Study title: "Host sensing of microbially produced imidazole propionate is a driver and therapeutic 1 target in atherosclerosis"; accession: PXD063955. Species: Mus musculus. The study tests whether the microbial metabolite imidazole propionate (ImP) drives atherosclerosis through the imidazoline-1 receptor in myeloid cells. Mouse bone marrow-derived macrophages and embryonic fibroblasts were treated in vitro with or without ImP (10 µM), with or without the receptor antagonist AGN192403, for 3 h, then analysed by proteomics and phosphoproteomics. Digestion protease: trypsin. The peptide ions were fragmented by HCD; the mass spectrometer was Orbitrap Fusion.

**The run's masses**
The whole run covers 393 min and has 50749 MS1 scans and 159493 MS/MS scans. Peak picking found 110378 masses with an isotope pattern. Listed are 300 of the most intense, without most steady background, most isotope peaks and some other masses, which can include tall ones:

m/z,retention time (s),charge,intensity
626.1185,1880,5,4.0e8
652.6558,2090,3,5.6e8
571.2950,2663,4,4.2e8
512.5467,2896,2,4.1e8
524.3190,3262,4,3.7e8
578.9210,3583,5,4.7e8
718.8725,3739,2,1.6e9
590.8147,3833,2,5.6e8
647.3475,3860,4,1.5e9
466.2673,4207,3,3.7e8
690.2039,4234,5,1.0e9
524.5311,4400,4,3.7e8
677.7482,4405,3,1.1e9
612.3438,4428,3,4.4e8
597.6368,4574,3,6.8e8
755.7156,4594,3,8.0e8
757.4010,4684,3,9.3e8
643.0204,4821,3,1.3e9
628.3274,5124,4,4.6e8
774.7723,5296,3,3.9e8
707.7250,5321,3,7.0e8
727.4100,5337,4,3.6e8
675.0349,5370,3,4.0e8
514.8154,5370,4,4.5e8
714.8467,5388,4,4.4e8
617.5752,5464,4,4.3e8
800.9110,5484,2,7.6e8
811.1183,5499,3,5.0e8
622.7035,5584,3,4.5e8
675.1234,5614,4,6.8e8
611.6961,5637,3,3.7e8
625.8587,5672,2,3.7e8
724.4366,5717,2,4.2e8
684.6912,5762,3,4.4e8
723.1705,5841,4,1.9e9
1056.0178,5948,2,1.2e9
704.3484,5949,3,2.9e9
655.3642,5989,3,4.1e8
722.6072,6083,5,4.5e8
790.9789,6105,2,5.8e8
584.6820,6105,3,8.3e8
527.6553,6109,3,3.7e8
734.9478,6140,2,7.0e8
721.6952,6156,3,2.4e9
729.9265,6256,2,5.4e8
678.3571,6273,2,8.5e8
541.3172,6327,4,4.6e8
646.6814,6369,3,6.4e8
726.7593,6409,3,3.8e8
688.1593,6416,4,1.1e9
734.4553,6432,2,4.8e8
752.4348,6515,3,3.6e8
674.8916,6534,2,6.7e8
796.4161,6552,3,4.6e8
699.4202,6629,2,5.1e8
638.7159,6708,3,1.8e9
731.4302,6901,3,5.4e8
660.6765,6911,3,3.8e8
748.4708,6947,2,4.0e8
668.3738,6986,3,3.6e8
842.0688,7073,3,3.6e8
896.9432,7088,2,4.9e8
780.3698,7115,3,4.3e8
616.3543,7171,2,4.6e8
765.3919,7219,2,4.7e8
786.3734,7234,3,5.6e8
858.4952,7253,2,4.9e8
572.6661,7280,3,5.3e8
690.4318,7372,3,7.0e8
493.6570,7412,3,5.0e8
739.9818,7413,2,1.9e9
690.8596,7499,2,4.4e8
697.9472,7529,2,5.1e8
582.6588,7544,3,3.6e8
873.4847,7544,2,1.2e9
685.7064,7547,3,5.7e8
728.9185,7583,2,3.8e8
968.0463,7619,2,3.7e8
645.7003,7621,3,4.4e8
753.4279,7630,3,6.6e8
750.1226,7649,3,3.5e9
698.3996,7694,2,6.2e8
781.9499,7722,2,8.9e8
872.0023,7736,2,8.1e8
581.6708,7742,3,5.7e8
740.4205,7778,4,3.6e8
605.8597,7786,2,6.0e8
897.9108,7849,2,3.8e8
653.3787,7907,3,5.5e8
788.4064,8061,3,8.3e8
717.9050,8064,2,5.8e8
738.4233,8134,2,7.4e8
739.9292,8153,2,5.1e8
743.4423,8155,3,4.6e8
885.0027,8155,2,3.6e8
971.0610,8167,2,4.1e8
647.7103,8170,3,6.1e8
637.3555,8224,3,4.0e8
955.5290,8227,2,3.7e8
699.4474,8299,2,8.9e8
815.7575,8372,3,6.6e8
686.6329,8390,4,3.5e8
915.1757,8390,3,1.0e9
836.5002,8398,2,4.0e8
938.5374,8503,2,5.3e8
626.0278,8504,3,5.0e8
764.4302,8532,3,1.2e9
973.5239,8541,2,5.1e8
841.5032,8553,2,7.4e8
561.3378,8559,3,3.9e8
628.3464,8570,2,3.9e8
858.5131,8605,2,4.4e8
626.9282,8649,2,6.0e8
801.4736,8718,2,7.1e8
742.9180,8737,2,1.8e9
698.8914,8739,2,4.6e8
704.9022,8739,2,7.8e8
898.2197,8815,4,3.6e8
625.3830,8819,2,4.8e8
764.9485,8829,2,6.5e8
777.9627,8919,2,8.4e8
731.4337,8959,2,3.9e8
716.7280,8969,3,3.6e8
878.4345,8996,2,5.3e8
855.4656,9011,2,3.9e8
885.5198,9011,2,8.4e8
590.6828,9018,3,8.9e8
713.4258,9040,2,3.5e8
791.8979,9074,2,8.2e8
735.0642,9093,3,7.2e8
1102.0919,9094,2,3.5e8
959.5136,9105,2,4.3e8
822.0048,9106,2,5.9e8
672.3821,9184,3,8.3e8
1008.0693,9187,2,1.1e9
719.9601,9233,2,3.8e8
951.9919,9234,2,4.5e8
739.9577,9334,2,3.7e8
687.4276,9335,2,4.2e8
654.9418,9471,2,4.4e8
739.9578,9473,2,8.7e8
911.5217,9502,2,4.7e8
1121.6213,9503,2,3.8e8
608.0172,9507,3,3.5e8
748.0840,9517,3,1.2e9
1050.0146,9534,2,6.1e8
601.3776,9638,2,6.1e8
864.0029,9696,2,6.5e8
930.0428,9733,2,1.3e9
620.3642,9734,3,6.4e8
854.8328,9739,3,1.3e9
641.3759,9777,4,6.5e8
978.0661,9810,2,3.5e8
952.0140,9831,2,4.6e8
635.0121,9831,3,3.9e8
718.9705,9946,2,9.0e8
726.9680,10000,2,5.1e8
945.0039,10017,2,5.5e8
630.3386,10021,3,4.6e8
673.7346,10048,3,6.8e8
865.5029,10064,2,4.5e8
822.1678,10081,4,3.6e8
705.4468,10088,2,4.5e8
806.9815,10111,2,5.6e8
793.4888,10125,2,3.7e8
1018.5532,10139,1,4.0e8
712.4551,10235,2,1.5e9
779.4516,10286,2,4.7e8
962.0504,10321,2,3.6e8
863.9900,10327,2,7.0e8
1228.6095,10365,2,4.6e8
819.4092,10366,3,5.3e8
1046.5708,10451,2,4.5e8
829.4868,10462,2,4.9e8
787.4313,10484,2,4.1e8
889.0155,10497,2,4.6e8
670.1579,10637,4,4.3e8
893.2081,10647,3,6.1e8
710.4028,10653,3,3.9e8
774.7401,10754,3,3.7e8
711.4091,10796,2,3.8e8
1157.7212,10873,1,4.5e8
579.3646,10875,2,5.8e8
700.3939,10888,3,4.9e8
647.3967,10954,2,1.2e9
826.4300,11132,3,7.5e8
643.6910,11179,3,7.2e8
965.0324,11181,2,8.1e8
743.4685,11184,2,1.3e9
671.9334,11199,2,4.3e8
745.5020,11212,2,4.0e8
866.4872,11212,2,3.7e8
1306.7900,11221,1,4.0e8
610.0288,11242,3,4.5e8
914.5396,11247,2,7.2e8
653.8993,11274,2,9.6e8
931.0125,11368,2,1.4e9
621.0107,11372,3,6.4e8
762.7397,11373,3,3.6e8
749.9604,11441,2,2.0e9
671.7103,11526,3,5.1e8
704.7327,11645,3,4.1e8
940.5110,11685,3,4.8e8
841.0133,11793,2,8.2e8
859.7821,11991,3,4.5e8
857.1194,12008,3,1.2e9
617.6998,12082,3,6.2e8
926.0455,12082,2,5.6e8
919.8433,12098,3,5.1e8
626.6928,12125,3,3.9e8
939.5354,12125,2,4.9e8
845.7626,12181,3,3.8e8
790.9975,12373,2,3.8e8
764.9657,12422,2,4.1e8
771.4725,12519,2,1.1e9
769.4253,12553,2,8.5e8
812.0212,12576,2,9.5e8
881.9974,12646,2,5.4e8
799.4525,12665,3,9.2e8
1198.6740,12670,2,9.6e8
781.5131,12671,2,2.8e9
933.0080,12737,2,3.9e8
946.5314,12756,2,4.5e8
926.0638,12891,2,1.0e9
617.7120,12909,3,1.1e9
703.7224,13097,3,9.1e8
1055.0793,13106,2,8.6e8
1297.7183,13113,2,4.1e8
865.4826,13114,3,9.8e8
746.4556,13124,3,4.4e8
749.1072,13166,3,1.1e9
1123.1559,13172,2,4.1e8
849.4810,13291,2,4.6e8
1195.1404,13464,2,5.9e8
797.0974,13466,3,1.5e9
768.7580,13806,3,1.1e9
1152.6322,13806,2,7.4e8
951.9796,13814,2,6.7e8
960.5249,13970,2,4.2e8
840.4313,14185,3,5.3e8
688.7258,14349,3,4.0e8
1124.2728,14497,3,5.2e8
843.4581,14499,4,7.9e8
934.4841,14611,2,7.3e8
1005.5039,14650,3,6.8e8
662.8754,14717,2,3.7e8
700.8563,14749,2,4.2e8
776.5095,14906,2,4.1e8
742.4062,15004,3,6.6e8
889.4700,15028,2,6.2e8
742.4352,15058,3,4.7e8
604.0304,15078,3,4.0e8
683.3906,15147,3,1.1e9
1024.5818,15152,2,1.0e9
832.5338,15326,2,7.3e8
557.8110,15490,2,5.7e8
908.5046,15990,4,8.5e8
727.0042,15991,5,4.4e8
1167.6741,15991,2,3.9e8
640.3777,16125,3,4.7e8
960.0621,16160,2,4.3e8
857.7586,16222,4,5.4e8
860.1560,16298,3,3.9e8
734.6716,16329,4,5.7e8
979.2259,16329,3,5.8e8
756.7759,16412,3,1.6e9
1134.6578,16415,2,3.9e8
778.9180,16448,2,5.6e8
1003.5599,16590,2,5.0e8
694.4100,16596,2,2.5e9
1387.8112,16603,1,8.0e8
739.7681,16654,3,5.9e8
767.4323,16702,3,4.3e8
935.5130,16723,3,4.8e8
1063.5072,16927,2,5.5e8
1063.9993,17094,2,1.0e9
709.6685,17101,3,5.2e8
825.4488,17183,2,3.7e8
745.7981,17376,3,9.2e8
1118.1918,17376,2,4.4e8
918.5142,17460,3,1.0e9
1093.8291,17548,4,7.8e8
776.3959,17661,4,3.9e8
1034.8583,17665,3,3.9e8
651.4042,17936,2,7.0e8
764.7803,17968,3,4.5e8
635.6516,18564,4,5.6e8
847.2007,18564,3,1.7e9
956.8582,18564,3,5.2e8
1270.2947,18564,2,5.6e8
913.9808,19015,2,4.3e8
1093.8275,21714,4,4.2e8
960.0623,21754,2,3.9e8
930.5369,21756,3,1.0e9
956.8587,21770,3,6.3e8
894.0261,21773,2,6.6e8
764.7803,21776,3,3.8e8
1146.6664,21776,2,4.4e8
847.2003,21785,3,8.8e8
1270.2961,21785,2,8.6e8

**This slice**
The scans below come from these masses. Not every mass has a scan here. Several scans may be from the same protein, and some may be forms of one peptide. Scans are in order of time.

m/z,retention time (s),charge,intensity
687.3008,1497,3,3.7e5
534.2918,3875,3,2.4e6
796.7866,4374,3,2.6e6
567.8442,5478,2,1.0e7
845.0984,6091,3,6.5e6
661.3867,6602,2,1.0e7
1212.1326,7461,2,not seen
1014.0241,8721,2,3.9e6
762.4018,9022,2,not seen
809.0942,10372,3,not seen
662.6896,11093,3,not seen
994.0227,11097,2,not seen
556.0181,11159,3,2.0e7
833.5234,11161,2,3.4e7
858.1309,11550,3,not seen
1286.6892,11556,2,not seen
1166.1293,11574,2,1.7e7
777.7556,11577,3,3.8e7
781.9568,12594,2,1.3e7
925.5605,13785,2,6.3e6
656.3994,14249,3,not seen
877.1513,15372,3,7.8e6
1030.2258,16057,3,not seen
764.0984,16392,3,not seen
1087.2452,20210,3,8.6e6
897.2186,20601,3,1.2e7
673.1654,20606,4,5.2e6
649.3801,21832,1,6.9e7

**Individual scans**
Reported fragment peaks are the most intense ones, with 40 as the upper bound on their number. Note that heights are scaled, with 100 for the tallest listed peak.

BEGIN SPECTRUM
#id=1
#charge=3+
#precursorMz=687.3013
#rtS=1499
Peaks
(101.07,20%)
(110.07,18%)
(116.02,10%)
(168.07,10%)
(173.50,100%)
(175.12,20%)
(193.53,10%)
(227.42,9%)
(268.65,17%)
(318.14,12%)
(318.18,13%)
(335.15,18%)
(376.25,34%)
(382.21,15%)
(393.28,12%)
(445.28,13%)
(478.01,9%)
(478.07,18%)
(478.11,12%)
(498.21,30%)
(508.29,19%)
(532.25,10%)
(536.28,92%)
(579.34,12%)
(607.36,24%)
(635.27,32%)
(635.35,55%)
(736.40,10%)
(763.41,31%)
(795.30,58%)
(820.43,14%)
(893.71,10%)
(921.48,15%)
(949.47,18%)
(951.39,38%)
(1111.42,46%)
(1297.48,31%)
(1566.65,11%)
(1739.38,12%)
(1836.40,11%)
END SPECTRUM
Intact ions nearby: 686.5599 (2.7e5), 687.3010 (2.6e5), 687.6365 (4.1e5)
Putative peptide: (+304.21)-AC(+57.02)VQGEC(+57.02)GVC(+57.02)HYC(+57.02)R
Reliability: 99%
Other contenders: none in contention
Protein: Lysine-specific demethylase 2A (Kdm2a, P59997)
Fragment annotation: 175.12 is y1 +R, 335.15 is y2 +C(+57.02), 498.21 is y3 +Y, 635.27 is y4 +H, 318.14 is y4^2, 795.30 is y5 +C(+57.02), 951.39 is y7 +GV, 1111.42 is y8 +C(+57.02), 1297.48 is y10 +GE, 376.25 is b1 +(+304.21)-A, 536.28 is b2 +C(+57.02), 635.35 is b3 +V, 763.41 is b4 +Q, 820.43 is b5 +G, 949.47 is b6 +E, 508.29 is a2, 607.36 is a3, 921.48 is a6, 101.07 is imm. Q, 110.07 is imm. H

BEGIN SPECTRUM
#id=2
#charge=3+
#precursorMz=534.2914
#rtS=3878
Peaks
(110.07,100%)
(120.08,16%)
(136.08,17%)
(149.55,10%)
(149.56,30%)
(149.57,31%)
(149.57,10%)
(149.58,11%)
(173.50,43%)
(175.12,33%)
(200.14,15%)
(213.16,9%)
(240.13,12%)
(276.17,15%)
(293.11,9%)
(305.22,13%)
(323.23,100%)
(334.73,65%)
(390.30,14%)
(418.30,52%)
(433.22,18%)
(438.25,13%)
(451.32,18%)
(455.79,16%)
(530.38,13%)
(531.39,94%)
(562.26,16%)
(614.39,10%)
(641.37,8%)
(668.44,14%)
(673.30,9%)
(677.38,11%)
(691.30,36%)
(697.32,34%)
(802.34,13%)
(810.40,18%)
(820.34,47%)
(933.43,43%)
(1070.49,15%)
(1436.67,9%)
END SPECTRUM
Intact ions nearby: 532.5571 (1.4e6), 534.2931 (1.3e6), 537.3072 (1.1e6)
Putative peptide: (+304.21)-IIHLEEEGGSGR
Reliability: 99%
Other contenders: none in contention
Protein: Diacylglycerol lipase-beta (Daglb, Q91WC9)
Fragment annotation: 175.12 is y1 +R, 433.22 is y5, 562.26 is y6 +E, 691.30 is y7 +E, 820.34 is y8 +E, 933.43 is y9 +L, 1070.49 is y10 +H, 418.30 is b1 +(+304.21)-I, 531.39 is b2 +I, 668.44 is b3 +H, 334.73 is b3^2, 455.79 is b5^2 +LE, 673.30 is y7-H2O, 802.34 is y8-H2O, 390.30 is a1, 110.07 is imm. H, 305.22 is whole tag

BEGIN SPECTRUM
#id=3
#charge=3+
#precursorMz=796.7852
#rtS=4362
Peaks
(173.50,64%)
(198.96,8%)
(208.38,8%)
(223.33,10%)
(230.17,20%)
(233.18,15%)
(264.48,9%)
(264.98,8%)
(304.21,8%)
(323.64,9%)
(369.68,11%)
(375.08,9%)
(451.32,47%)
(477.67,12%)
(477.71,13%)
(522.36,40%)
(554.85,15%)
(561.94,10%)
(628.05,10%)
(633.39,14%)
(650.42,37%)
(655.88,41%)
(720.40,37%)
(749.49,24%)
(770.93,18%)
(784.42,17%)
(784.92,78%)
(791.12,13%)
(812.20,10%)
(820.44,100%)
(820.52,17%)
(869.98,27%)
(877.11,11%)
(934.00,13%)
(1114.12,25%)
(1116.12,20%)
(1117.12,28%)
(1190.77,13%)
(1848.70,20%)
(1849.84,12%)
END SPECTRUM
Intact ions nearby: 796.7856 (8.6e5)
Putative peptide: (+304.21)-K(+304.21)IEESDEEAVQAK(+304.21)
Reliability: 99%
Other contenders: none in contention
Protein: Lysine-specific demethylase 2A (Kdm2a, P59997)
Fragment annotation: 451.32 is y1 +K(+304.21), 522.36 is y2 +A, 650.42 is y3 +Q, 749.49 is y4 +V, 820.52 is y5 +A, 554.85 is b4^2, 655.88 is b6^2 +SD, 720.40 is b7^2 +E, 784.92 is b8^2 +E, 820.44 is b9^2 +A, 869.98 is b10^2 +V, 934.00 is b11^2 +Q, 633.39 is y3-NH3, 791.12 is precursor-NH3^3

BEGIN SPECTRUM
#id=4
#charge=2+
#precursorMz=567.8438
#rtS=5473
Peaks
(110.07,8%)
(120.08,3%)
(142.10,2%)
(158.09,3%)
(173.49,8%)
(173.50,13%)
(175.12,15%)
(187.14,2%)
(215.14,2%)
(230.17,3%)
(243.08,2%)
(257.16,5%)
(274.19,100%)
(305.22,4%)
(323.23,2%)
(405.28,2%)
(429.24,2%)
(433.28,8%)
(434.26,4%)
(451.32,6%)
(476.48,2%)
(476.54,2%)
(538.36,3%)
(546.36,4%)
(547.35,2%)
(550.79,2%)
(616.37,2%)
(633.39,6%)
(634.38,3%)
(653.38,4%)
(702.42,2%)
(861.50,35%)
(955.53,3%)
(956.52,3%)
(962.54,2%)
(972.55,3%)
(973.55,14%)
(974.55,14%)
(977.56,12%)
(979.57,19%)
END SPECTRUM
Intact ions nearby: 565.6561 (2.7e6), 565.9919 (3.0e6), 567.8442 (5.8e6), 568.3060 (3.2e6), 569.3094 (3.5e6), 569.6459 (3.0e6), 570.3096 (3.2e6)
Putative peptide: (+304.21)-QLSLDVR
Reliability: 95%
Other contenders: none in contention
Protein: Suppressor of SWI4 1 homolog (Ppan, Q91YU8)
Fragment annotation: 175.12 is y1 +R, 274.19 is y2 +V, 702.42 is y6, 433.28 is b1 +(+304.21)-Q, 546.36 is b2 +L, 633.39 is b3 +S, 861.50 is b5 +LD, 158.09 is y1-NH3, 257.16 is y2-NH3, 616.37 is b3-NH3, 405.28 is a1, 429.24 is internal LSLD, 305.22 is whole tag

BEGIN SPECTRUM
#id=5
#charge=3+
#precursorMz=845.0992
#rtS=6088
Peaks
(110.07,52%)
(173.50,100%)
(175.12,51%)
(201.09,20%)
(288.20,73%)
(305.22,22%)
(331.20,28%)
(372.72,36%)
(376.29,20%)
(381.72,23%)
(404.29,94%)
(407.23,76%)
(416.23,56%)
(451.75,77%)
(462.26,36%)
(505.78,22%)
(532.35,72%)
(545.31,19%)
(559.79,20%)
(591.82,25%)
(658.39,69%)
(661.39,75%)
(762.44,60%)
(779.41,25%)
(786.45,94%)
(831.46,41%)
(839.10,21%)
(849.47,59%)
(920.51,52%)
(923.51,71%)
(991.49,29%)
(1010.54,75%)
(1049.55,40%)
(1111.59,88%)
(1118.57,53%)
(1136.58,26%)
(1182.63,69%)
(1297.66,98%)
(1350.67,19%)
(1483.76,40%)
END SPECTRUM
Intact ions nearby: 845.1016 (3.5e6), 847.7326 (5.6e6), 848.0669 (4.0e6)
Putative peptide: (+304.21)-VQETSAESVDATSHQLQELR isolated at M+1
Reliability: 90%
Other contenders: none in contention
Protein: MORC family CW-type zinc finger protein 3 (Morc3, F7BJB9)
Fragment annotation: 175.12 is y1 +R, 288.20 is y2 +L, 545.31 is y4 +QE, 658.39 is y5 +L, 786.45 is y6 +Q, 923.51 is y7 +H, 462.26 is y7^2, 1010.54 is y8 +S, 505.78 is y8^2, 1111.59 is y9 +T, 1182.63 is y10 +A, 591.82 is y10^2, 1297.66 is y11 +D, 1483.76 is y13 +SV, 404.29 is b1 +(+304.21)-V, 532.35 is b2 +Q, 661.39 is b3 +E, 762.44 is b4 +T, 849.47 is b5 +S, 920.51 is b6 +A, 1049.55 is b7 +E, 1136.58 is b8 +S, 1350.67 is b10 +VD, 831.46 is b5-H2O, 1118.57 is b8-H2O, 376.29 is a1, 839.10 is precursor-NH3^3, 201.09 is internal AE, 110.07 is imm. H, 305.22 is whole tag

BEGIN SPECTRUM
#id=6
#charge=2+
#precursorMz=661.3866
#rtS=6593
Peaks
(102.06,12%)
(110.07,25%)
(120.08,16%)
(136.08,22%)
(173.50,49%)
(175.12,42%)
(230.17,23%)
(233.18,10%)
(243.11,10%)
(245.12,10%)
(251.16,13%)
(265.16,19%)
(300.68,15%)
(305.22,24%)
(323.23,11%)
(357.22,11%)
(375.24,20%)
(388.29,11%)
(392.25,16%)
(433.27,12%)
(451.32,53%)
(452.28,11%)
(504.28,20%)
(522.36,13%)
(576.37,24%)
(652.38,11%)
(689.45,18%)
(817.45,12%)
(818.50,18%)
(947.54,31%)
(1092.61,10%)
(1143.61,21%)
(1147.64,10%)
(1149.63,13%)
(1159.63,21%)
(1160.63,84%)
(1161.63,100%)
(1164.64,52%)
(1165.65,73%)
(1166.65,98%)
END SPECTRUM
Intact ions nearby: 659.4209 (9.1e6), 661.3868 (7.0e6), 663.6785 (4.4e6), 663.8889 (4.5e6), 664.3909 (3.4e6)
Putative peptide: (+304.21)-SIALEEISR
Reliability: 99%
Other contenders: none in contention
Protein: Short-chain specific acyl-CoA dehydrogenase, mitochondrial (Acads, Q07417)
Fragment annotation: 175.12 is y1 +R, 375.24 is y3 +IS, 504.28 is y4 +E, 817.45 is y7 +ALE, 392.25 is b1 +(+304.21)-S, 576.37 is b3 +IA, 689.45 is b4 +L, 818.50 is b5 +E, 947.54 is b6 +E, 245.12 is y2-NH3, 652.38 is precursor-H2O^2, 102.06 is imm. E, 305.22 is whole tag

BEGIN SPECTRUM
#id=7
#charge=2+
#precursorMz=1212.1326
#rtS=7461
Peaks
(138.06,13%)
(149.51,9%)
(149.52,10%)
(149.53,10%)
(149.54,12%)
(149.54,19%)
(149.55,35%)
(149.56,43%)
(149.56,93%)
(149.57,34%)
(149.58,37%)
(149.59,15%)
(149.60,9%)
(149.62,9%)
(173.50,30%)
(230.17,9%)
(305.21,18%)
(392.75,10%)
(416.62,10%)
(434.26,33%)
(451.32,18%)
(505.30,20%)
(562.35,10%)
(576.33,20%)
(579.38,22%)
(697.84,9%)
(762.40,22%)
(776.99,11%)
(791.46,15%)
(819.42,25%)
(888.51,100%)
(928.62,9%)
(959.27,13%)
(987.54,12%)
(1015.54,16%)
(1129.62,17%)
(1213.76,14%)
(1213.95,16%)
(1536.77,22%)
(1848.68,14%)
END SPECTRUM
Putative peptide: (+304.21)-EAAGEGPVLYEDPPDQK(+304.21)
Reliability: 99%
Other contenders: none in contention
Protein: DNA repair nuclease/redox regulator APEX1 (Apex1, P28352)
Fragment annotation: 451.32 is y1 +K(+304.21), 579.38 is y2 +Q, 791.46 is y4 +PD, 888.51 is y5 +P, 434.26 is b1 +(+304.21)-E, 505.30 is b2 +A, 576.33 is b3 +A, 762.40 is b5 +GE, 819.42 is b6 +G, 1015.54 is b8 +PV, 562.35 is y2-NH3, 987.54 is a8, 305.21 is whole tag

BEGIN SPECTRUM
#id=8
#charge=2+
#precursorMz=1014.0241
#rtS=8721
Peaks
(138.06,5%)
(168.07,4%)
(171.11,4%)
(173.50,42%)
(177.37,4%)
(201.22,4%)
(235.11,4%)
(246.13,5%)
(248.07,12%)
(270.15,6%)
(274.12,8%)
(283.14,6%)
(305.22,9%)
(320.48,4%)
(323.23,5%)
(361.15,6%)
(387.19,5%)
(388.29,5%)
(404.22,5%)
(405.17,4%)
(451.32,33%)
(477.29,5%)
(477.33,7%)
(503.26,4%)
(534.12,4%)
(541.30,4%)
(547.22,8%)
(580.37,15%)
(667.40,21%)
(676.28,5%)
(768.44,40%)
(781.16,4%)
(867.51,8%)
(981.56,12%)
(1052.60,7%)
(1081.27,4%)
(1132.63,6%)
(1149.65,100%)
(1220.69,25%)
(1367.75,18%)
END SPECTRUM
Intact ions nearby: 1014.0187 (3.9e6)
Putative peptide: LGESC(+57.02)IFAPANVTSEK(+304.21)
Reliability: 99%
Other contenders: none in contention
Protein: 3-hydroxyacyl-CoA dehydrogenase type-2 (Hsd17b10, A2AFQ2)
Fragment annotation: 451.32 is y1 +K(+304.21), 580.37 is y2 +E, 667.40 is y3 +S, 768.44 is y4 +T, 867.51 is y5 +V, 981.56 is y6 +N, 1052.60 is y7 +A, 1149.65 is y8 +P, 1220.69 is y9 +A, 1367.75 is y10 +F, 171.11 is b2 +LG, 387.19 is b4 +ES, 547.22 is b5 +C(+57.02), 246.13 is internal C(+57.02)I-CO, 248.07 is internal SC(+57.02), 274.12 is internal C(+57.02)I, 283.14 is internal PAN, 361.15 is internal SC(+57.02)I, 305.22 is whole tag

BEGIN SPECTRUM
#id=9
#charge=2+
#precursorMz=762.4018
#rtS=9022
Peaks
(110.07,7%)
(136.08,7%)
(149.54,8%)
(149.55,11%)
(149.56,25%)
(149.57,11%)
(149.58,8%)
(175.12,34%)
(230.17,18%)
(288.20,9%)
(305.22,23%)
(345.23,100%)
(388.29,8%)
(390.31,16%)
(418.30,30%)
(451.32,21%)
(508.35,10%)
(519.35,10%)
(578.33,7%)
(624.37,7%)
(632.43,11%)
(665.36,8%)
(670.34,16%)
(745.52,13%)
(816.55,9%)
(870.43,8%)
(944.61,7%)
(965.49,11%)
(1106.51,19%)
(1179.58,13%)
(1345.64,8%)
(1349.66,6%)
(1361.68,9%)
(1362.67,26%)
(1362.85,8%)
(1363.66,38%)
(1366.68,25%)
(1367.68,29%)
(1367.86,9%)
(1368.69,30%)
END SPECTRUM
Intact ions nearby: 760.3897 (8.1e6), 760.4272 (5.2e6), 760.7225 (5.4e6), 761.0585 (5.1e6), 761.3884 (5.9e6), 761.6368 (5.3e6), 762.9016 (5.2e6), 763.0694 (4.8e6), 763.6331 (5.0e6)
Putative peptide: (+304.21)-IC(+57.02)SWNVDGLR
Reliability: 99%
Other contenders: none in contention
Protein: DNA repair nuclease/redox regulator APEX1 (Apex1, P28352)
Fragment annotation: 175.12 is y1 +R, 288.20 is y2 +L, 345.23 is y3 +G, 1106.51 is y9, 418.30 is b1 +(+304.21)-I, 578.33 is b2 +C(+57.02), 665.36 is b3 +S, 965.49 is b5 +WN, 1179.58 is b7 +VD, 390.31 is a1, 305.22 is whole tag

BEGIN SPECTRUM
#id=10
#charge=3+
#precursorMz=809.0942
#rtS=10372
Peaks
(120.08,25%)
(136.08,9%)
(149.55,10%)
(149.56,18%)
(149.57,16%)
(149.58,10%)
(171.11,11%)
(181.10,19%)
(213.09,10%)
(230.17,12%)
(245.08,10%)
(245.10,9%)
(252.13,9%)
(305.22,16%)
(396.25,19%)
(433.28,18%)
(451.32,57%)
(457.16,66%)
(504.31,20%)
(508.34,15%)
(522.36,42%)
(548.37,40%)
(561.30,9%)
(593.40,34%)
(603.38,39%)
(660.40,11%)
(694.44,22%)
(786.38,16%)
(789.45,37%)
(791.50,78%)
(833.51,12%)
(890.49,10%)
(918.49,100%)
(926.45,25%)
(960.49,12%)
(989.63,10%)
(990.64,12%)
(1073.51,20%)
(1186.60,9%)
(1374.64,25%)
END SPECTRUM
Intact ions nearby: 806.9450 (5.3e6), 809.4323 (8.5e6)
Putative peptide: (+304.21)-QAVGEEPDEDLFPTAAK(+304.21)
Reliability: 99%
Other contenders: none in contention
Protein: Suppressor of SWI4 1 homolog (Ppan, Q91YU8)
Fragment annotation: 451.32 is y1 +K(+304.21), 522.36 is y2 +A, 593.40 is y3 +A, 694.44 is y4 +T, 791.50 is y5 +P, 396.25 is y5^2, 433.28 is b1 +(+304.21)-Q, 504.31 is b2 +A, 603.38 is b3 +V, 660.40 is b4 +G, 789.45 is b5 +E, 918.49 is b6 +E, 1374.64 is b10, 890.49 is a6, 171.11 is internal AV, 213.09 is internal PD, 245.08 is internal DE, 457.16 is internal PDED, 120.08 is imm. F, 305.22 is whole tag

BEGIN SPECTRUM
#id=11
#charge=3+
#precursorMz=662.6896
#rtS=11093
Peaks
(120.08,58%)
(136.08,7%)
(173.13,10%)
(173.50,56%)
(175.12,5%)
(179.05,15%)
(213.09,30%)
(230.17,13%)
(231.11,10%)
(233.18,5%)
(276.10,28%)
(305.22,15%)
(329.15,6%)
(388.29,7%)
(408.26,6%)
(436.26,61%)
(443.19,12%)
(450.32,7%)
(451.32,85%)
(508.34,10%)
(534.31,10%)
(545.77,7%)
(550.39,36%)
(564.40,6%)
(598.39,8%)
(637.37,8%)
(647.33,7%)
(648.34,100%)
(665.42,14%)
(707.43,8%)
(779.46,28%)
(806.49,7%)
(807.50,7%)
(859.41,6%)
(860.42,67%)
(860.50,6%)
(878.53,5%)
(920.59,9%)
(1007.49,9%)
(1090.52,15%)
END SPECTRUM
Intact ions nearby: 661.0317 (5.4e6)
Putative peptide: (+304.21)-MPDPDFTVNDVK(+304.21)
Reliability: 99%
Other contenders: none in contention
Protein: Lysine-specific demethylase 2A (Kdm2a, P59997)
Fragment annotation: 451.32 is y1 +K(+304.21), 550.39 is y2 +V, 665.42 is y3 +D, 779.46 is y4 +N, 878.53 is y5 +V, 436.26 is b1 +(+304.21)-M, 648.34 is b3 +PD, 860.42 is b5 +PD, 1007.49 is b6 +F, 1090.52 is b7-H2O, 408.26 is a1, 213.09 is internal PD, 329.15 is internal VND, 120.08 is imm. F, 305.22 is whole tag

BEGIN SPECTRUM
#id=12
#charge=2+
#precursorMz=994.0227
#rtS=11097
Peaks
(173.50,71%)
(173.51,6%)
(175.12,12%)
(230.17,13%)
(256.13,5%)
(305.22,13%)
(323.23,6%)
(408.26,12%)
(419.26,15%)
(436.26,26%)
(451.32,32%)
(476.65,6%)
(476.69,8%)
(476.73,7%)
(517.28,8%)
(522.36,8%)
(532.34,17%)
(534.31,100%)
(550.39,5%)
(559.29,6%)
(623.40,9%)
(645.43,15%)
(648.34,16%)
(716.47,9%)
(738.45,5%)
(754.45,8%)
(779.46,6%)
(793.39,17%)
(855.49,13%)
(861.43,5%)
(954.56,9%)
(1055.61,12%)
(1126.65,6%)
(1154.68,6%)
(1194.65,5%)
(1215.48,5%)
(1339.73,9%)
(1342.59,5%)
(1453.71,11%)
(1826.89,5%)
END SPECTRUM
Putative peptide: (+304.21)-MPDPDFTVNDVK(+304.21) isolated at M+1
Reliability: 85%
Other contenders: none in contention
Protein: Lysine-specific demethylase 2A (Kdm2a, P59997)
Fragment annotation: 451.32 is y1 +K(+304.21), 550.39 is y2 +V, 779.46 is y4 +ND, 1126.65 is y7 +FTV, 436.26 is b1 +(+304.21)-M, 648.34 is b3 +PD, 408.26 is a1, 305.22 is whole tag

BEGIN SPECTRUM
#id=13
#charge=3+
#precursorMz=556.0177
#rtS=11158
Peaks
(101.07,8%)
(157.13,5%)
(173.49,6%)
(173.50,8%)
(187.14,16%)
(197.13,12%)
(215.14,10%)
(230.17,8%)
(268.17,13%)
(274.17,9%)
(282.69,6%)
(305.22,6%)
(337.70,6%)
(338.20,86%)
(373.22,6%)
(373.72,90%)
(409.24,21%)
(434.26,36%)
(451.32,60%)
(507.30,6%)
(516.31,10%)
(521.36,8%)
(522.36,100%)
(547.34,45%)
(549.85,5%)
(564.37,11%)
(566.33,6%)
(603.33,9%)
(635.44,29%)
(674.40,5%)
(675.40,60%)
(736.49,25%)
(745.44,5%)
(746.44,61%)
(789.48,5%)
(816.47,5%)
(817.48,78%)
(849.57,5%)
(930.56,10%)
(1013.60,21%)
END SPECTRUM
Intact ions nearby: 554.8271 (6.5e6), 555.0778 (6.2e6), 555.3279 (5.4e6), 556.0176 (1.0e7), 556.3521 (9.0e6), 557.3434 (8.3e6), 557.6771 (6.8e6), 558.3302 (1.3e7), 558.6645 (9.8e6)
Putative peptide: (+304.21)-EIQAALTLAK(+304.21)
Reliability: 99%
Other contenders: none in contention
Protein: 3-hydroxyacyl-CoA dehydrogenase type-2 (Hsd17b10, A2AFQ2)
Fragment annotation: 451.32 is y1 +K(+304.21), 522.36 is y2 +A, 635.44 is y3 +L, 736.49 is y4 +T, 849.57 is y5 +L, 434.26 is b1 +(+304.21)-E, 547.34 is b2 +I, 675.40 is b3 +Q, 746.44 is b4 +A, 817.48 is b5 +A, 930.56 is b6 +L, 1013.60 is b7-H2O, 789.48 is a5, 187.14 is internal LT-CO, 197.13 is internal LT-H2O, 215.14 is internal LT, 101.07 is imm. Q, 305.22 is whole tag

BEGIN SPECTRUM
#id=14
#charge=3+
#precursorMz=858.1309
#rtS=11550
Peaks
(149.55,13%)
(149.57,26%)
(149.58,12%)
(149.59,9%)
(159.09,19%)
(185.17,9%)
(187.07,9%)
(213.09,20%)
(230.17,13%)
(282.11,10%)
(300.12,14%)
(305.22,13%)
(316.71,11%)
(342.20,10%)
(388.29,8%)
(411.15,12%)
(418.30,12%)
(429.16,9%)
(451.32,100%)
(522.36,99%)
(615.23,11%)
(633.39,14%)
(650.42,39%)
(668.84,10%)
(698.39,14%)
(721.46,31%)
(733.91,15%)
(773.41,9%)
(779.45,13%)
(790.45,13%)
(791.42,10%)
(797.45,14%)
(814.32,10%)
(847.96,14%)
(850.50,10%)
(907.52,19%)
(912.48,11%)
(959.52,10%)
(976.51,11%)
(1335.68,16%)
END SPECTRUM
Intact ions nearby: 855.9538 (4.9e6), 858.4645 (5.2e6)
Putative peptide: LVGQGATAVLLDVPDSEGEAQAK(+304.21)
Reliability: 90%
Other contenders: none in contention
Protein: 3-hydroxyacyl-CoA dehydrogenase type-2 (Hsd17b10, A2AFQ2)
Fragment annotation: 451.32 is y1 +K(+304.21), 522.36 is y2 +A, 650.42 is y3 +Q, 721.46 is y4 +A, 850.50 is y5 +E, 907.52 is y6 +G, 1335.68 is y10, 698.39 is b8, 797.45 is b9 +V, 633.39 is y3-NH3, 779.45 is b9-H2O, 185.17 is a2, 187.07 is internal EG, 213.09 is internal PD, 282.11 is internal PDS-H2O, 300.12 is internal PDS, 342.20 is internal LLD, 429.16 is internal PDSE, 615.23 is internal PDSEGE, 305.22 is whole tag

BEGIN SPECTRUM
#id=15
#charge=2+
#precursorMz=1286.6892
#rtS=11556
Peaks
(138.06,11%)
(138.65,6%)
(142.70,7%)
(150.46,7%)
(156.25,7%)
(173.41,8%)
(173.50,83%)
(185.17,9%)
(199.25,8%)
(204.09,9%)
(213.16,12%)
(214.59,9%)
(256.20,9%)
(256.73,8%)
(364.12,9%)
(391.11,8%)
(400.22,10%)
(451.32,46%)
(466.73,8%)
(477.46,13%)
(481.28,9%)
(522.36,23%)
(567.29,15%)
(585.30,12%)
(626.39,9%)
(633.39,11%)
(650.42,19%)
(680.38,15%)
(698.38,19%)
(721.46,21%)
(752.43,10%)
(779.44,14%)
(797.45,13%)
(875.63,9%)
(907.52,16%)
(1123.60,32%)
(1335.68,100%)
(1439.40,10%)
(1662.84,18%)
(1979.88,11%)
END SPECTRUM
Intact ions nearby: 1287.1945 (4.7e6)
The same neutral mass as scan 14, at another charge and at about the same time. Shared peaks include scan 14's b8, b9, y1, y2, y3, y4, y6 and y10.
Putative peptide: LVGQGATAVLLDVPDSEGEAQAK(+304.21)
Reliability: 99%
Other contenders: none in contention
Protein: 3-hydroxyacyl-CoA dehydrogenase type-2 (Hsd17b10, A2AFQ2)
Fragment annotation: 451.32 is y1 +K(+304.21), 522.36 is y2 +A, 650.42 is y3 +Q, 721.46 is y4 +A, 907.52 is y6 +GE, 1123.60 is y8 +SE, 1335.68 is y10 +PD, 213.16 is b2 +LV, 698.38 is b8, 797.45 is b9 +V, 633.39 is y3-NH3, 680.38 is b8-H2O, 779.44 is b9-H2O, 185.17 is a2

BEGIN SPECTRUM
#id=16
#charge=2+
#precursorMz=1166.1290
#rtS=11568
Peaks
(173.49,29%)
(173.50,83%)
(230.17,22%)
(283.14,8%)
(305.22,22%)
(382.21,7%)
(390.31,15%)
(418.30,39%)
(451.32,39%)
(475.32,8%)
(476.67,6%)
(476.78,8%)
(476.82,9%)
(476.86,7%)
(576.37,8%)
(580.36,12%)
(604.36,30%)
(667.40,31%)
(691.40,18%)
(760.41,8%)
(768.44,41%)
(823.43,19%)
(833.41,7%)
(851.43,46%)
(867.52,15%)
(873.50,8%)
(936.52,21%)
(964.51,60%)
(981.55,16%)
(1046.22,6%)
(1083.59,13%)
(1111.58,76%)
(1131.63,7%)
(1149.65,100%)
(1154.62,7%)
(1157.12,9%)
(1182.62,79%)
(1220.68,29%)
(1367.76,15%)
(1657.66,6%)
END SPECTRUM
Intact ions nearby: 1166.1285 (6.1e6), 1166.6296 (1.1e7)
Against scan 8, this peptide measures about 304.21 Da heavier. The peaks in common include scan 8's y2, y3, y4, y5, y6, y8, y9 and y10. Shifted by that mass: scan 8's b2 to 475.32, b4 to 691.40, b5 to 851.43.
Putative peptide: (+304.21)-LGESC(+57.02)IFAPANVTSEK(+304.21)
Reliability: 99%
Other contenders: none in contention
Protein: 3-hydroxyacyl-CoA dehydrogenase type-2 (Hsd17b10, A2AFQ2)
Fragment annotation: 451.32 is y1 +K(+304.21), 580.36 is y2 +E, 667.40 is y3 +S, 768.44 is y4 +T, 867.52 is y5 +V, 981.55 is y6 +N, 1149.65 is y8 +PA, 1220.68 is y9 +A, 1367.76 is y10 +F, 418.30 is b1 +(+304.21)-L, 475.32 is b2 +G, 604.36 is b3 +E, 691.40 is b4 +S, 851.43 is b5 +C(+57.02), 964.51 is b6 +I, 1111.58 is b7 +F, 1182.62 is b8 +A, 1131.63 is y8-H2O, 833.41 is b5-H2O, 390.31 is a1, 576.37 is a3, 823.43 is a5, 936.52 is a6, 1083.59 is a7, 1154.62 is a8, 1157.12 is precursor-H2O^2, 283.14 is internal PAN, 382.21 is internal PANV, 305.22 is whole tag

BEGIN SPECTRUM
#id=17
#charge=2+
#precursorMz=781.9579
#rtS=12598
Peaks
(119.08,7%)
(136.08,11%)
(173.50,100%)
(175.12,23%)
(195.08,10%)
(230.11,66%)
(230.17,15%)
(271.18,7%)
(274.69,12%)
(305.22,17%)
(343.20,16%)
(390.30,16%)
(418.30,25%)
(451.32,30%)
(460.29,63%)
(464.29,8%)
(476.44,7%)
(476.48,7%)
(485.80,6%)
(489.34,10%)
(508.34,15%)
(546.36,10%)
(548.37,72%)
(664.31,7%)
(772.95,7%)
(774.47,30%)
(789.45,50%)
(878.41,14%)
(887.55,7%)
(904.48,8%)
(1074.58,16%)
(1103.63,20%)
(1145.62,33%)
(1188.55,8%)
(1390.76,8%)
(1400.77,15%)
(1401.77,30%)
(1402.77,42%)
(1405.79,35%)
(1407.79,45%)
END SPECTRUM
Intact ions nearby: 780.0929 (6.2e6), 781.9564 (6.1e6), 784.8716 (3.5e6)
Putative peptide: (+304.21)-LAGLDITDATLR
Reliability: 99%
Other contenders: none in contention
Protein: Lysine-specific demethylase 2A (Kdm2a, P59997)
Fragment annotation: 175.12 is y1 +R, 460.29 is y4 +ATL, 789.45 is y7 +ITD, 904.48 is y8 +D, 1074.58 is y10 +GL, 1145.62 is y11 +A, 418.30 is b1 +(+304.21)-L, 489.34 is b2 +A, 546.36 is b3 +G, 774.47 is b5 +LD, 887.55 is b6 +I, 1103.63 is b8 +TD, 271.18 is y2-NH3, 390.30 is a1, 772.95 is precursor-H2O^2, 305.22 is whole tag

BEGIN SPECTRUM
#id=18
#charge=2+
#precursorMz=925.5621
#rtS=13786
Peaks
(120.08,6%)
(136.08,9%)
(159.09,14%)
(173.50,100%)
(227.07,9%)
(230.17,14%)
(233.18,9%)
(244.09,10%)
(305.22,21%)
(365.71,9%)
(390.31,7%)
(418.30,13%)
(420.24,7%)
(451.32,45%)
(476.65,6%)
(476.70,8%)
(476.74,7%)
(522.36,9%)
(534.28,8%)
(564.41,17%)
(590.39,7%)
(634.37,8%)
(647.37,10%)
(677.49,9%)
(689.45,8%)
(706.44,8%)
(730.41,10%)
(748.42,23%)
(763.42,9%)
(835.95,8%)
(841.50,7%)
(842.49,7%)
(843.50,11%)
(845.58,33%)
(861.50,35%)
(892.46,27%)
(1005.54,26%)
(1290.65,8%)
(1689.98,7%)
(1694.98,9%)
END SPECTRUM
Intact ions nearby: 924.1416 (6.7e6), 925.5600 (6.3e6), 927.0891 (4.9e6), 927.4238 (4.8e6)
Putative peptide: (+304.21)-LSEEELPAILK(+304.21)
Reliability: 99%
Other contenders: none in contention
Protein: SH3 domain-binding protein 1 (Sh3bp1, P55194)
Fragment annotation: 451.32 is y1 +K(+304.21), 564.41 is y2 +L, 677.49 is y3 +I, 845.58 is y5 +PA, 418.30 is b1 +(+304.21)-L, 634.37 is b3 +SE, 763.42 is b4 +E, 892.46 is b5 +E, 1005.54 is b6 +L, 390.31 is a1, 305.22 is whole tag

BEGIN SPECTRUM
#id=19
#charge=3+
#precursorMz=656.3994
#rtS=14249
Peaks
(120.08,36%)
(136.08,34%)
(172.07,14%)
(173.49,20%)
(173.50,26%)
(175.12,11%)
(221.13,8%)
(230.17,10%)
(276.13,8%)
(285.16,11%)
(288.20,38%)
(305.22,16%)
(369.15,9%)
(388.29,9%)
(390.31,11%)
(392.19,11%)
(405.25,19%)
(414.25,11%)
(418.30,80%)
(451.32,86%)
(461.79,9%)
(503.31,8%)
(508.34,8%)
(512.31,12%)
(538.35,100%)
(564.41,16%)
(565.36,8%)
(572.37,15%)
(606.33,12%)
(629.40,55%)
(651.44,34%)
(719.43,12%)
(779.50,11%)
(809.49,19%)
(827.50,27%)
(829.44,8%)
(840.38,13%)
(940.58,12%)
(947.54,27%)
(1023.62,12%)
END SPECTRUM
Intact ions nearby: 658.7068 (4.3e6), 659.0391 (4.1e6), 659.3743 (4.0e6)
Putative peptide: (+304.21)-LPGGPTLTFQISK(+304.21)
Reliability: 99%
Other contenders: none in contention
Protein: Suppressor of SWI4 1 homolog (Ppan, Q91YU8)
Fragment annotation: 451.32 is y1 +K(+304.21), 538.35 is y2 +S, 651.44 is y3 +I, 779.50 is y4 +Q, 418.30 is b1 +(+304.21)-L, 572.37 is b3 +PG, 629.40 is b4 +G, 827.50 is b6 +PT, 940.58 is b7 +L, 809.49 is b6-H2O, 1023.62 is b8-H2O, 390.31 is a1, 276.13 is internal FQ, 120.08 is imm. F, 305.22 is whole tag

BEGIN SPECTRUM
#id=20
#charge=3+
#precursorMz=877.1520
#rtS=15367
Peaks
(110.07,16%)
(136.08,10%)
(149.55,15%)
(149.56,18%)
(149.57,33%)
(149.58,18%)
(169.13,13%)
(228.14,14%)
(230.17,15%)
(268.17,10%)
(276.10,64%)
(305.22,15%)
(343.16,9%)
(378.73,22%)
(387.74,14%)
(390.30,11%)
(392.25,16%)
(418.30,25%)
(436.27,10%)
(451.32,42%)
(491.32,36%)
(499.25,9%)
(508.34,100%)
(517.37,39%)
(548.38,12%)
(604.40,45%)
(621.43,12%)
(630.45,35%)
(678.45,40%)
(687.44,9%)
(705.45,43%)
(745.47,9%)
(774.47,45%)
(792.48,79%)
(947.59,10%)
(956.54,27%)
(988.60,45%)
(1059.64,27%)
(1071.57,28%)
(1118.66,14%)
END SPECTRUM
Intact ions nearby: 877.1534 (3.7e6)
Putative peptide: (+304.21)-SVLTSPVAN(+0.98)GVNLDYDGLGK(+304.21) isolated at M+1
Reliability: 70%
Other contenders: (+304.21)-SVLTSPVANGVN(+0.98)LDYDGLGK(+304.21) isolated at M+1 [20%]
Protein: Lysine-specific demethylase 2A (Kdm2a, P59997)
Fragment annotation (top candidate): 451.32 is y1 +K(+304.21), 508.34 is y2 +G, 621.43 is y3 +L, 678.45 is y4 +G, 956.54 is y6 +YD, 1071.57 is y7 +D, 392.25 is b1 +(+304.21)-S, 491.32 is b2 +V, 604.40 is b3 +L, 705.45 is b4 +T, 792.48 is b5 +S, 988.60 is b7 +PV, 1059.64 is b8 +A, 687.44 is b4-H2O, 774.47 is b5-H2O, 228.14 is internal NL, 268.17 is internal PVA, 343.16 is internal NLD, 136.08 is imm. Y, 305.22 is whole tag

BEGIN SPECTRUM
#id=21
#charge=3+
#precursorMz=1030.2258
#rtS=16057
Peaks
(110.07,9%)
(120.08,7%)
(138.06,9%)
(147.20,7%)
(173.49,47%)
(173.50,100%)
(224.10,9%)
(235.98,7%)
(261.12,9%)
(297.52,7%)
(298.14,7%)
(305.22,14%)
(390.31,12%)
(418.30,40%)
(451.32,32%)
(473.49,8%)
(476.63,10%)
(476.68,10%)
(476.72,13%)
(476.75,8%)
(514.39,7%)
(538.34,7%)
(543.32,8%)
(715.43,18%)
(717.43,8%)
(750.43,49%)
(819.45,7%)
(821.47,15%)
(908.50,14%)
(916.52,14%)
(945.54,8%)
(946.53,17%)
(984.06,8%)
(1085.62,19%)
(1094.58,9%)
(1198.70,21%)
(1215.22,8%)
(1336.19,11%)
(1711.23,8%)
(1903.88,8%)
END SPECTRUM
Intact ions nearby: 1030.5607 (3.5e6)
Putative peptide: (+304.21)-LPAELQELPGLTHQYWSAPSDK(+304.21)
Reliability: 90%
Other contenders: none in contention
Protein: DNA repair nuclease/redox regulator APEX1 (Apex1, P28352)
Fragment annotation: 451.32 is y1 +K(+304.21), 750.43 is y4 +PSD, 821.47 is y5 +A, 908.50 is y6 +S, 1094.58 is y7 +W, 1336.19 is y21^2, 418.30 is b1 +(+304.21)-L, 715.43 is b4 +PAE, 1085.62 is b7 +LQE, 1198.70 is b8 +L, 916.52 is b14^2, 390.31 is a1, 298.14 is internal PAE, 110.07 is imm. H, 305.22 is whole tag

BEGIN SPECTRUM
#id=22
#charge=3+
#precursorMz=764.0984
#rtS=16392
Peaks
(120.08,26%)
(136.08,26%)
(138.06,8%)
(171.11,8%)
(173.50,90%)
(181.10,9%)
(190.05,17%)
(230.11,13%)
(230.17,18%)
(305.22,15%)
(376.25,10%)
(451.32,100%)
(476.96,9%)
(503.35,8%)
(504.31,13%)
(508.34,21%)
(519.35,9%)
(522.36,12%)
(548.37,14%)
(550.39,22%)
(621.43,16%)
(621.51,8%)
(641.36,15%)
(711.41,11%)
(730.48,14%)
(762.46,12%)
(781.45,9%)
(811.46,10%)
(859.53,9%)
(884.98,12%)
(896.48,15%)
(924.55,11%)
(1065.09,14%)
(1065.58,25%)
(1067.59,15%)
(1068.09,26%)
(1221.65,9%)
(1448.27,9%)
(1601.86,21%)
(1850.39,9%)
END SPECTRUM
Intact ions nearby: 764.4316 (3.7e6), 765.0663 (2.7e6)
Putative peptide: IGIASQALGIAQASLDC(+57.02)AVK(+304.21)
Reliability: 90%
Other contenders: none in contention
Protein: Short-chain specific acyl-CoA dehydrogenase, mitochondrial (Acads, Q07417)
Fragment annotation: 451.32 is y1 +K(+304.21), 550.39 is y2 +V, 621.43 is y3 +A, 781.45 is y4 +C(+57.02), 896.48 is y5 +D, 171.11 is b2 +IG, 641.36 is b7, 811.46 is b9 +LG, 924.55 is b10 +I, 305.22 is whole tag

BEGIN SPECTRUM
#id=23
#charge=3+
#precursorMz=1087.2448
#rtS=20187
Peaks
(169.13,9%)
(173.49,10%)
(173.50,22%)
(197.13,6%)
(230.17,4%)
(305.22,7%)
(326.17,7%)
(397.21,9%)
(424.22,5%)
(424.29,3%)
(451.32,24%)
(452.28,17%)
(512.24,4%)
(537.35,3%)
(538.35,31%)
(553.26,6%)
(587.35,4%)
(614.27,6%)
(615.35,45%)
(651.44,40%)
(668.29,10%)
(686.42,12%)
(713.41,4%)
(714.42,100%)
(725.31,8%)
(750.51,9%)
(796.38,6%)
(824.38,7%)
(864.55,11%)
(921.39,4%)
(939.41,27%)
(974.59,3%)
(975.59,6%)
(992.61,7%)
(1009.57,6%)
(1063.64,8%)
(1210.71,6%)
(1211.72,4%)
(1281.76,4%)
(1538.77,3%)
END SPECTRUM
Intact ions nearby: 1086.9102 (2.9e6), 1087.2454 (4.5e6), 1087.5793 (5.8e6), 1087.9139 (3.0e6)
Putative peptide: unknown
A peptide near this m/z would explain some peaks: (+304.21)-FYVPPTQEDGVDPVEAFAQNVLSK(+304.21) (3+), giving 451.32 is y1, 538.35 is y2, 615.35 is b2, 651.44 is y3, 714.42 is b3, 750.51 is y4, 864.55 is y5, 992.61 is y6, 1009.57 is b6, 1063.64 is y7, 1210.71 is y8, 1281.76 is y9

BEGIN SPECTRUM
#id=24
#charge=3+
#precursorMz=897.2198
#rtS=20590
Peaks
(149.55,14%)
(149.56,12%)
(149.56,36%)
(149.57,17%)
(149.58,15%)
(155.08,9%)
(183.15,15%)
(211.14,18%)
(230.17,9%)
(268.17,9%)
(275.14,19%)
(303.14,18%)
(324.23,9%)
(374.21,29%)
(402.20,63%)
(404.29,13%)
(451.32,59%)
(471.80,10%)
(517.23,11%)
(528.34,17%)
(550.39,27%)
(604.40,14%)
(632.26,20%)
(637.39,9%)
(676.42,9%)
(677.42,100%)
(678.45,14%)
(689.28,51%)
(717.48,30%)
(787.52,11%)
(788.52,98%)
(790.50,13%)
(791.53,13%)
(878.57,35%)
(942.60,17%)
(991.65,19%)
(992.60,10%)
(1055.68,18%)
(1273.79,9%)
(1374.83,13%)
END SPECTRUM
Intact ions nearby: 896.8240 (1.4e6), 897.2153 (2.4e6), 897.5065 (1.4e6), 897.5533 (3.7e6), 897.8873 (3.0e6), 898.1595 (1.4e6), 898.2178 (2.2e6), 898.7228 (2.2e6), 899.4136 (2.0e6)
Putative peptide: (+304.21)-VVTIAPGLFATPLLTTLPEK(+304.21)
Reliability: 99%
Other contenders: none in contention
Protein: 3-hydroxyacyl-CoA dehydrogenase type-2 (Hsd17b10, A2AFQ2)
Fragment annotation: 451.32 is y1 +K(+304.21), 677.42 is y3 +PE, 790.50 is y4 +L, 992.60 is y6 +TT, 404.29 is b1 +(+304.21)-V, 604.40 is b3 +VT, 717.48 is b4 +I, 788.52 is b5 +A, 942.60 is b7 +PG, 1055.68 is b8 +L, 1273.79 is b10 +FA, 1374.83 is b11 +T, 155.08 is internal PG, 183.15 is internal PL-CO, 211.14 is internal PL, 268.17 is internal PGL, 324.23 is internal PLL

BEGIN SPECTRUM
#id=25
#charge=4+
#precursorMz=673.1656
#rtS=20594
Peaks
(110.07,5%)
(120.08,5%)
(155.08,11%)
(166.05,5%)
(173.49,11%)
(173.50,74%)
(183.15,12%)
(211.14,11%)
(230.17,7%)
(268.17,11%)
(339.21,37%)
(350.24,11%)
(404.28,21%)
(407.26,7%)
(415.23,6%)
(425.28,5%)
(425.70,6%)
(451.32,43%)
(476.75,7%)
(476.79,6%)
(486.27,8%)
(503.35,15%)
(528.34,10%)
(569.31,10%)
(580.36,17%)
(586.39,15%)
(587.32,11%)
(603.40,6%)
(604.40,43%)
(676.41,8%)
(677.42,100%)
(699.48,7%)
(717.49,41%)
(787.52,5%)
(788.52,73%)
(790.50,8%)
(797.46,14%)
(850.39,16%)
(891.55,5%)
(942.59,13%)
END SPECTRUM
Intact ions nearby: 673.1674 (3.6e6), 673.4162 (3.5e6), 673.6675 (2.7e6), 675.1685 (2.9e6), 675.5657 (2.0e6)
The same neutral mass as scan 24, at another charge and at about the same time. Recurring here: that scan's b1, b3, b4, b5, b7, y1, y3 and y4.
Putative peptide: (+304.21)-VVTIAPGLFATPLLTTLPEK(+304.21)
Reliability: 99%
Other contenders: none in contention
Protein: 3-hydroxyacyl-CoA dehydrogenase type-2 (Hsd17b10, A2AFQ2)
Fragment annotation: 451.32 is y1 +K(+304.21), 580.36 is y2 +E, 677.42 is y3 +P, 339.21 is y3^2, 790.50 is y4 +L, 891.55 is y5 +T, 404.28 is b1 +(+304.21)-V, 503.35 is b2 +V, 604.40 is b3 +T, 717.49 is b4 +I, 788.52 is b5 +A, 942.59 is b7 +PG, 586.39 is b3-H2O, 699.48 is b4-H2O, 155.08 is internal PG, 183.15 is internal PL-CO, 211.14 is internal PL, 268.17 is internal PGL, 415.23 is internal PGLF, 425.28 is internal TPLL, 486.27 is internal PGLFA, 587.32 is internal PGLFAT, 120.08 is imm. F

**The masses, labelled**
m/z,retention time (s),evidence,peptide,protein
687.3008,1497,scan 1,(+304.21)-AC(+57.02)VQGEC(+57.02)GVC(+57.02)HYC(+57.02)R,Kdm2a
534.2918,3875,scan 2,(+304.21)-IIHLEEEGGSGR,Daglb
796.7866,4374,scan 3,(+304.21)-K(+304.21)IEESDEEAVQAK(+304.21),Kdm2a
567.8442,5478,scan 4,(+304.21)-QLSLDVR,Ppan
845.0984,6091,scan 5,(+304.21)-VQETSAESVDATSHQLQELR isolated at M+1,Morc3
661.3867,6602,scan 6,(+304.21)-SIALEEISR,Acads
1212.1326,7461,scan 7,(+304.21)-EAAGEGPVLYEDPPDQK(+304.21),Apex1
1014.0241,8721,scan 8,LGESC(+57.02)IFAPANVTSEK(+304.21),Hsd17b10
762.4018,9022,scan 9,(+304.21)-IC(+57.02)SWNVDGLR,Apex1
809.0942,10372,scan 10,(+304.21)-QAVGEEPDEDLFPTAAK(+304.21),Ppan
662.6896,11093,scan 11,(+304.21)-MPDPDFTVNDVK(+304.21),Kdm2a
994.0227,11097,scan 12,(+304.21)-MPDPDFTVNDVK(+304.21) isolated at M+1,Kdm2a
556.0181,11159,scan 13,(+304.21)-EIQAALTLAK(+304.21),Hsd17b10
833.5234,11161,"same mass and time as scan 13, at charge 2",(+304.21)-EIQAALTLAK(+304.21),Hsd17b10
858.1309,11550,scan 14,LVGQGATAVLLDVPDSEGEAQAK(+304.21),Hsd17b10
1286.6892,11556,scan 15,LVGQGATAVLLDVPDSEGEAQAK(+304.21),Hsd17b10
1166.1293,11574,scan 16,(+304.21)-LGESC(+57.02)IFAPANVTSEK(+304.21),Hsd17b10
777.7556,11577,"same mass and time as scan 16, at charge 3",(+304.21)-LGESC(+57.02)IFAPANVTSEK(+304.21),Hsd17b10
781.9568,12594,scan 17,(+304.21)-LAGLDITDATLR,Kdm2a
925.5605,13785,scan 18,(+304.21)-LSEEELPAILK(+304.21),Sh3bp1
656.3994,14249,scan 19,(+304.21)-LPGGPTLTFQISK(+304.21),Ppan
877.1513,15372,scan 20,(+304.21)-SVLTSPVAN(+0.98)GVNLDYDGLGK(+304.21) isolated at M+1 (uncertain),Kdm2a
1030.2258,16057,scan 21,(+304.21)-LPAELQELPGLTHQYWSAPSDK(+304.21),Apex1
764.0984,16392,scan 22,IGIASQALGIAQASLDC(+57.02)AVK(+304.21),Acads
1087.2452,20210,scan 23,unlabelled,-
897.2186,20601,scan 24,(+304.21)-VVTIAPGLFATPLLTTLPEK(+304.21),Hsd17b10
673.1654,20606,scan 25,(+304.21)-VVTIAPGLFATPLLTTLPEK(+304.21),Hsd17b10
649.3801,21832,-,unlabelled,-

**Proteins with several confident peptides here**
- Scans 1, 3, 11, 12, 17 and 20: 5 peptides of Lysine-specific demethylase 2A (Kdm2a, P59997). These scans cover residues 88-99, 390-409, 576-589, 688-700 and 1045-1056 of its 1161 residues.
- Scans 4, 10 and 19: 3 peptides of Suppressor of SWI4 1 homolog (Ppan, Q91YU8). These scans cover residues 45-51, 102-114 and 391-407 of its 470 residues.
- Scans 6 and 22: 2 peptides of Short-chain specific acyl-CoA dehydrogenase, mitochondrial (Acads, Q07417). These scans cover residues 99-107 and 273-292 of its 412 residues.
- Scans 7, 9 and 21: 3 peptides of DNA repair nuclease/redox regulator APEX1 (Apex1, P28352). These scans cover residues 35-51, 63-72 and 103-124 of its 317 residues.
- Scans 8, 13, 14, 15, 16, 24 and 25: 4 peptides of 3-hydroxyacyl-CoA dehydrogenase type-2 (Hsd17b10, A2AFQ2). These scans cover residues 30-52, 54-79 and 203-222 of its 271 residues.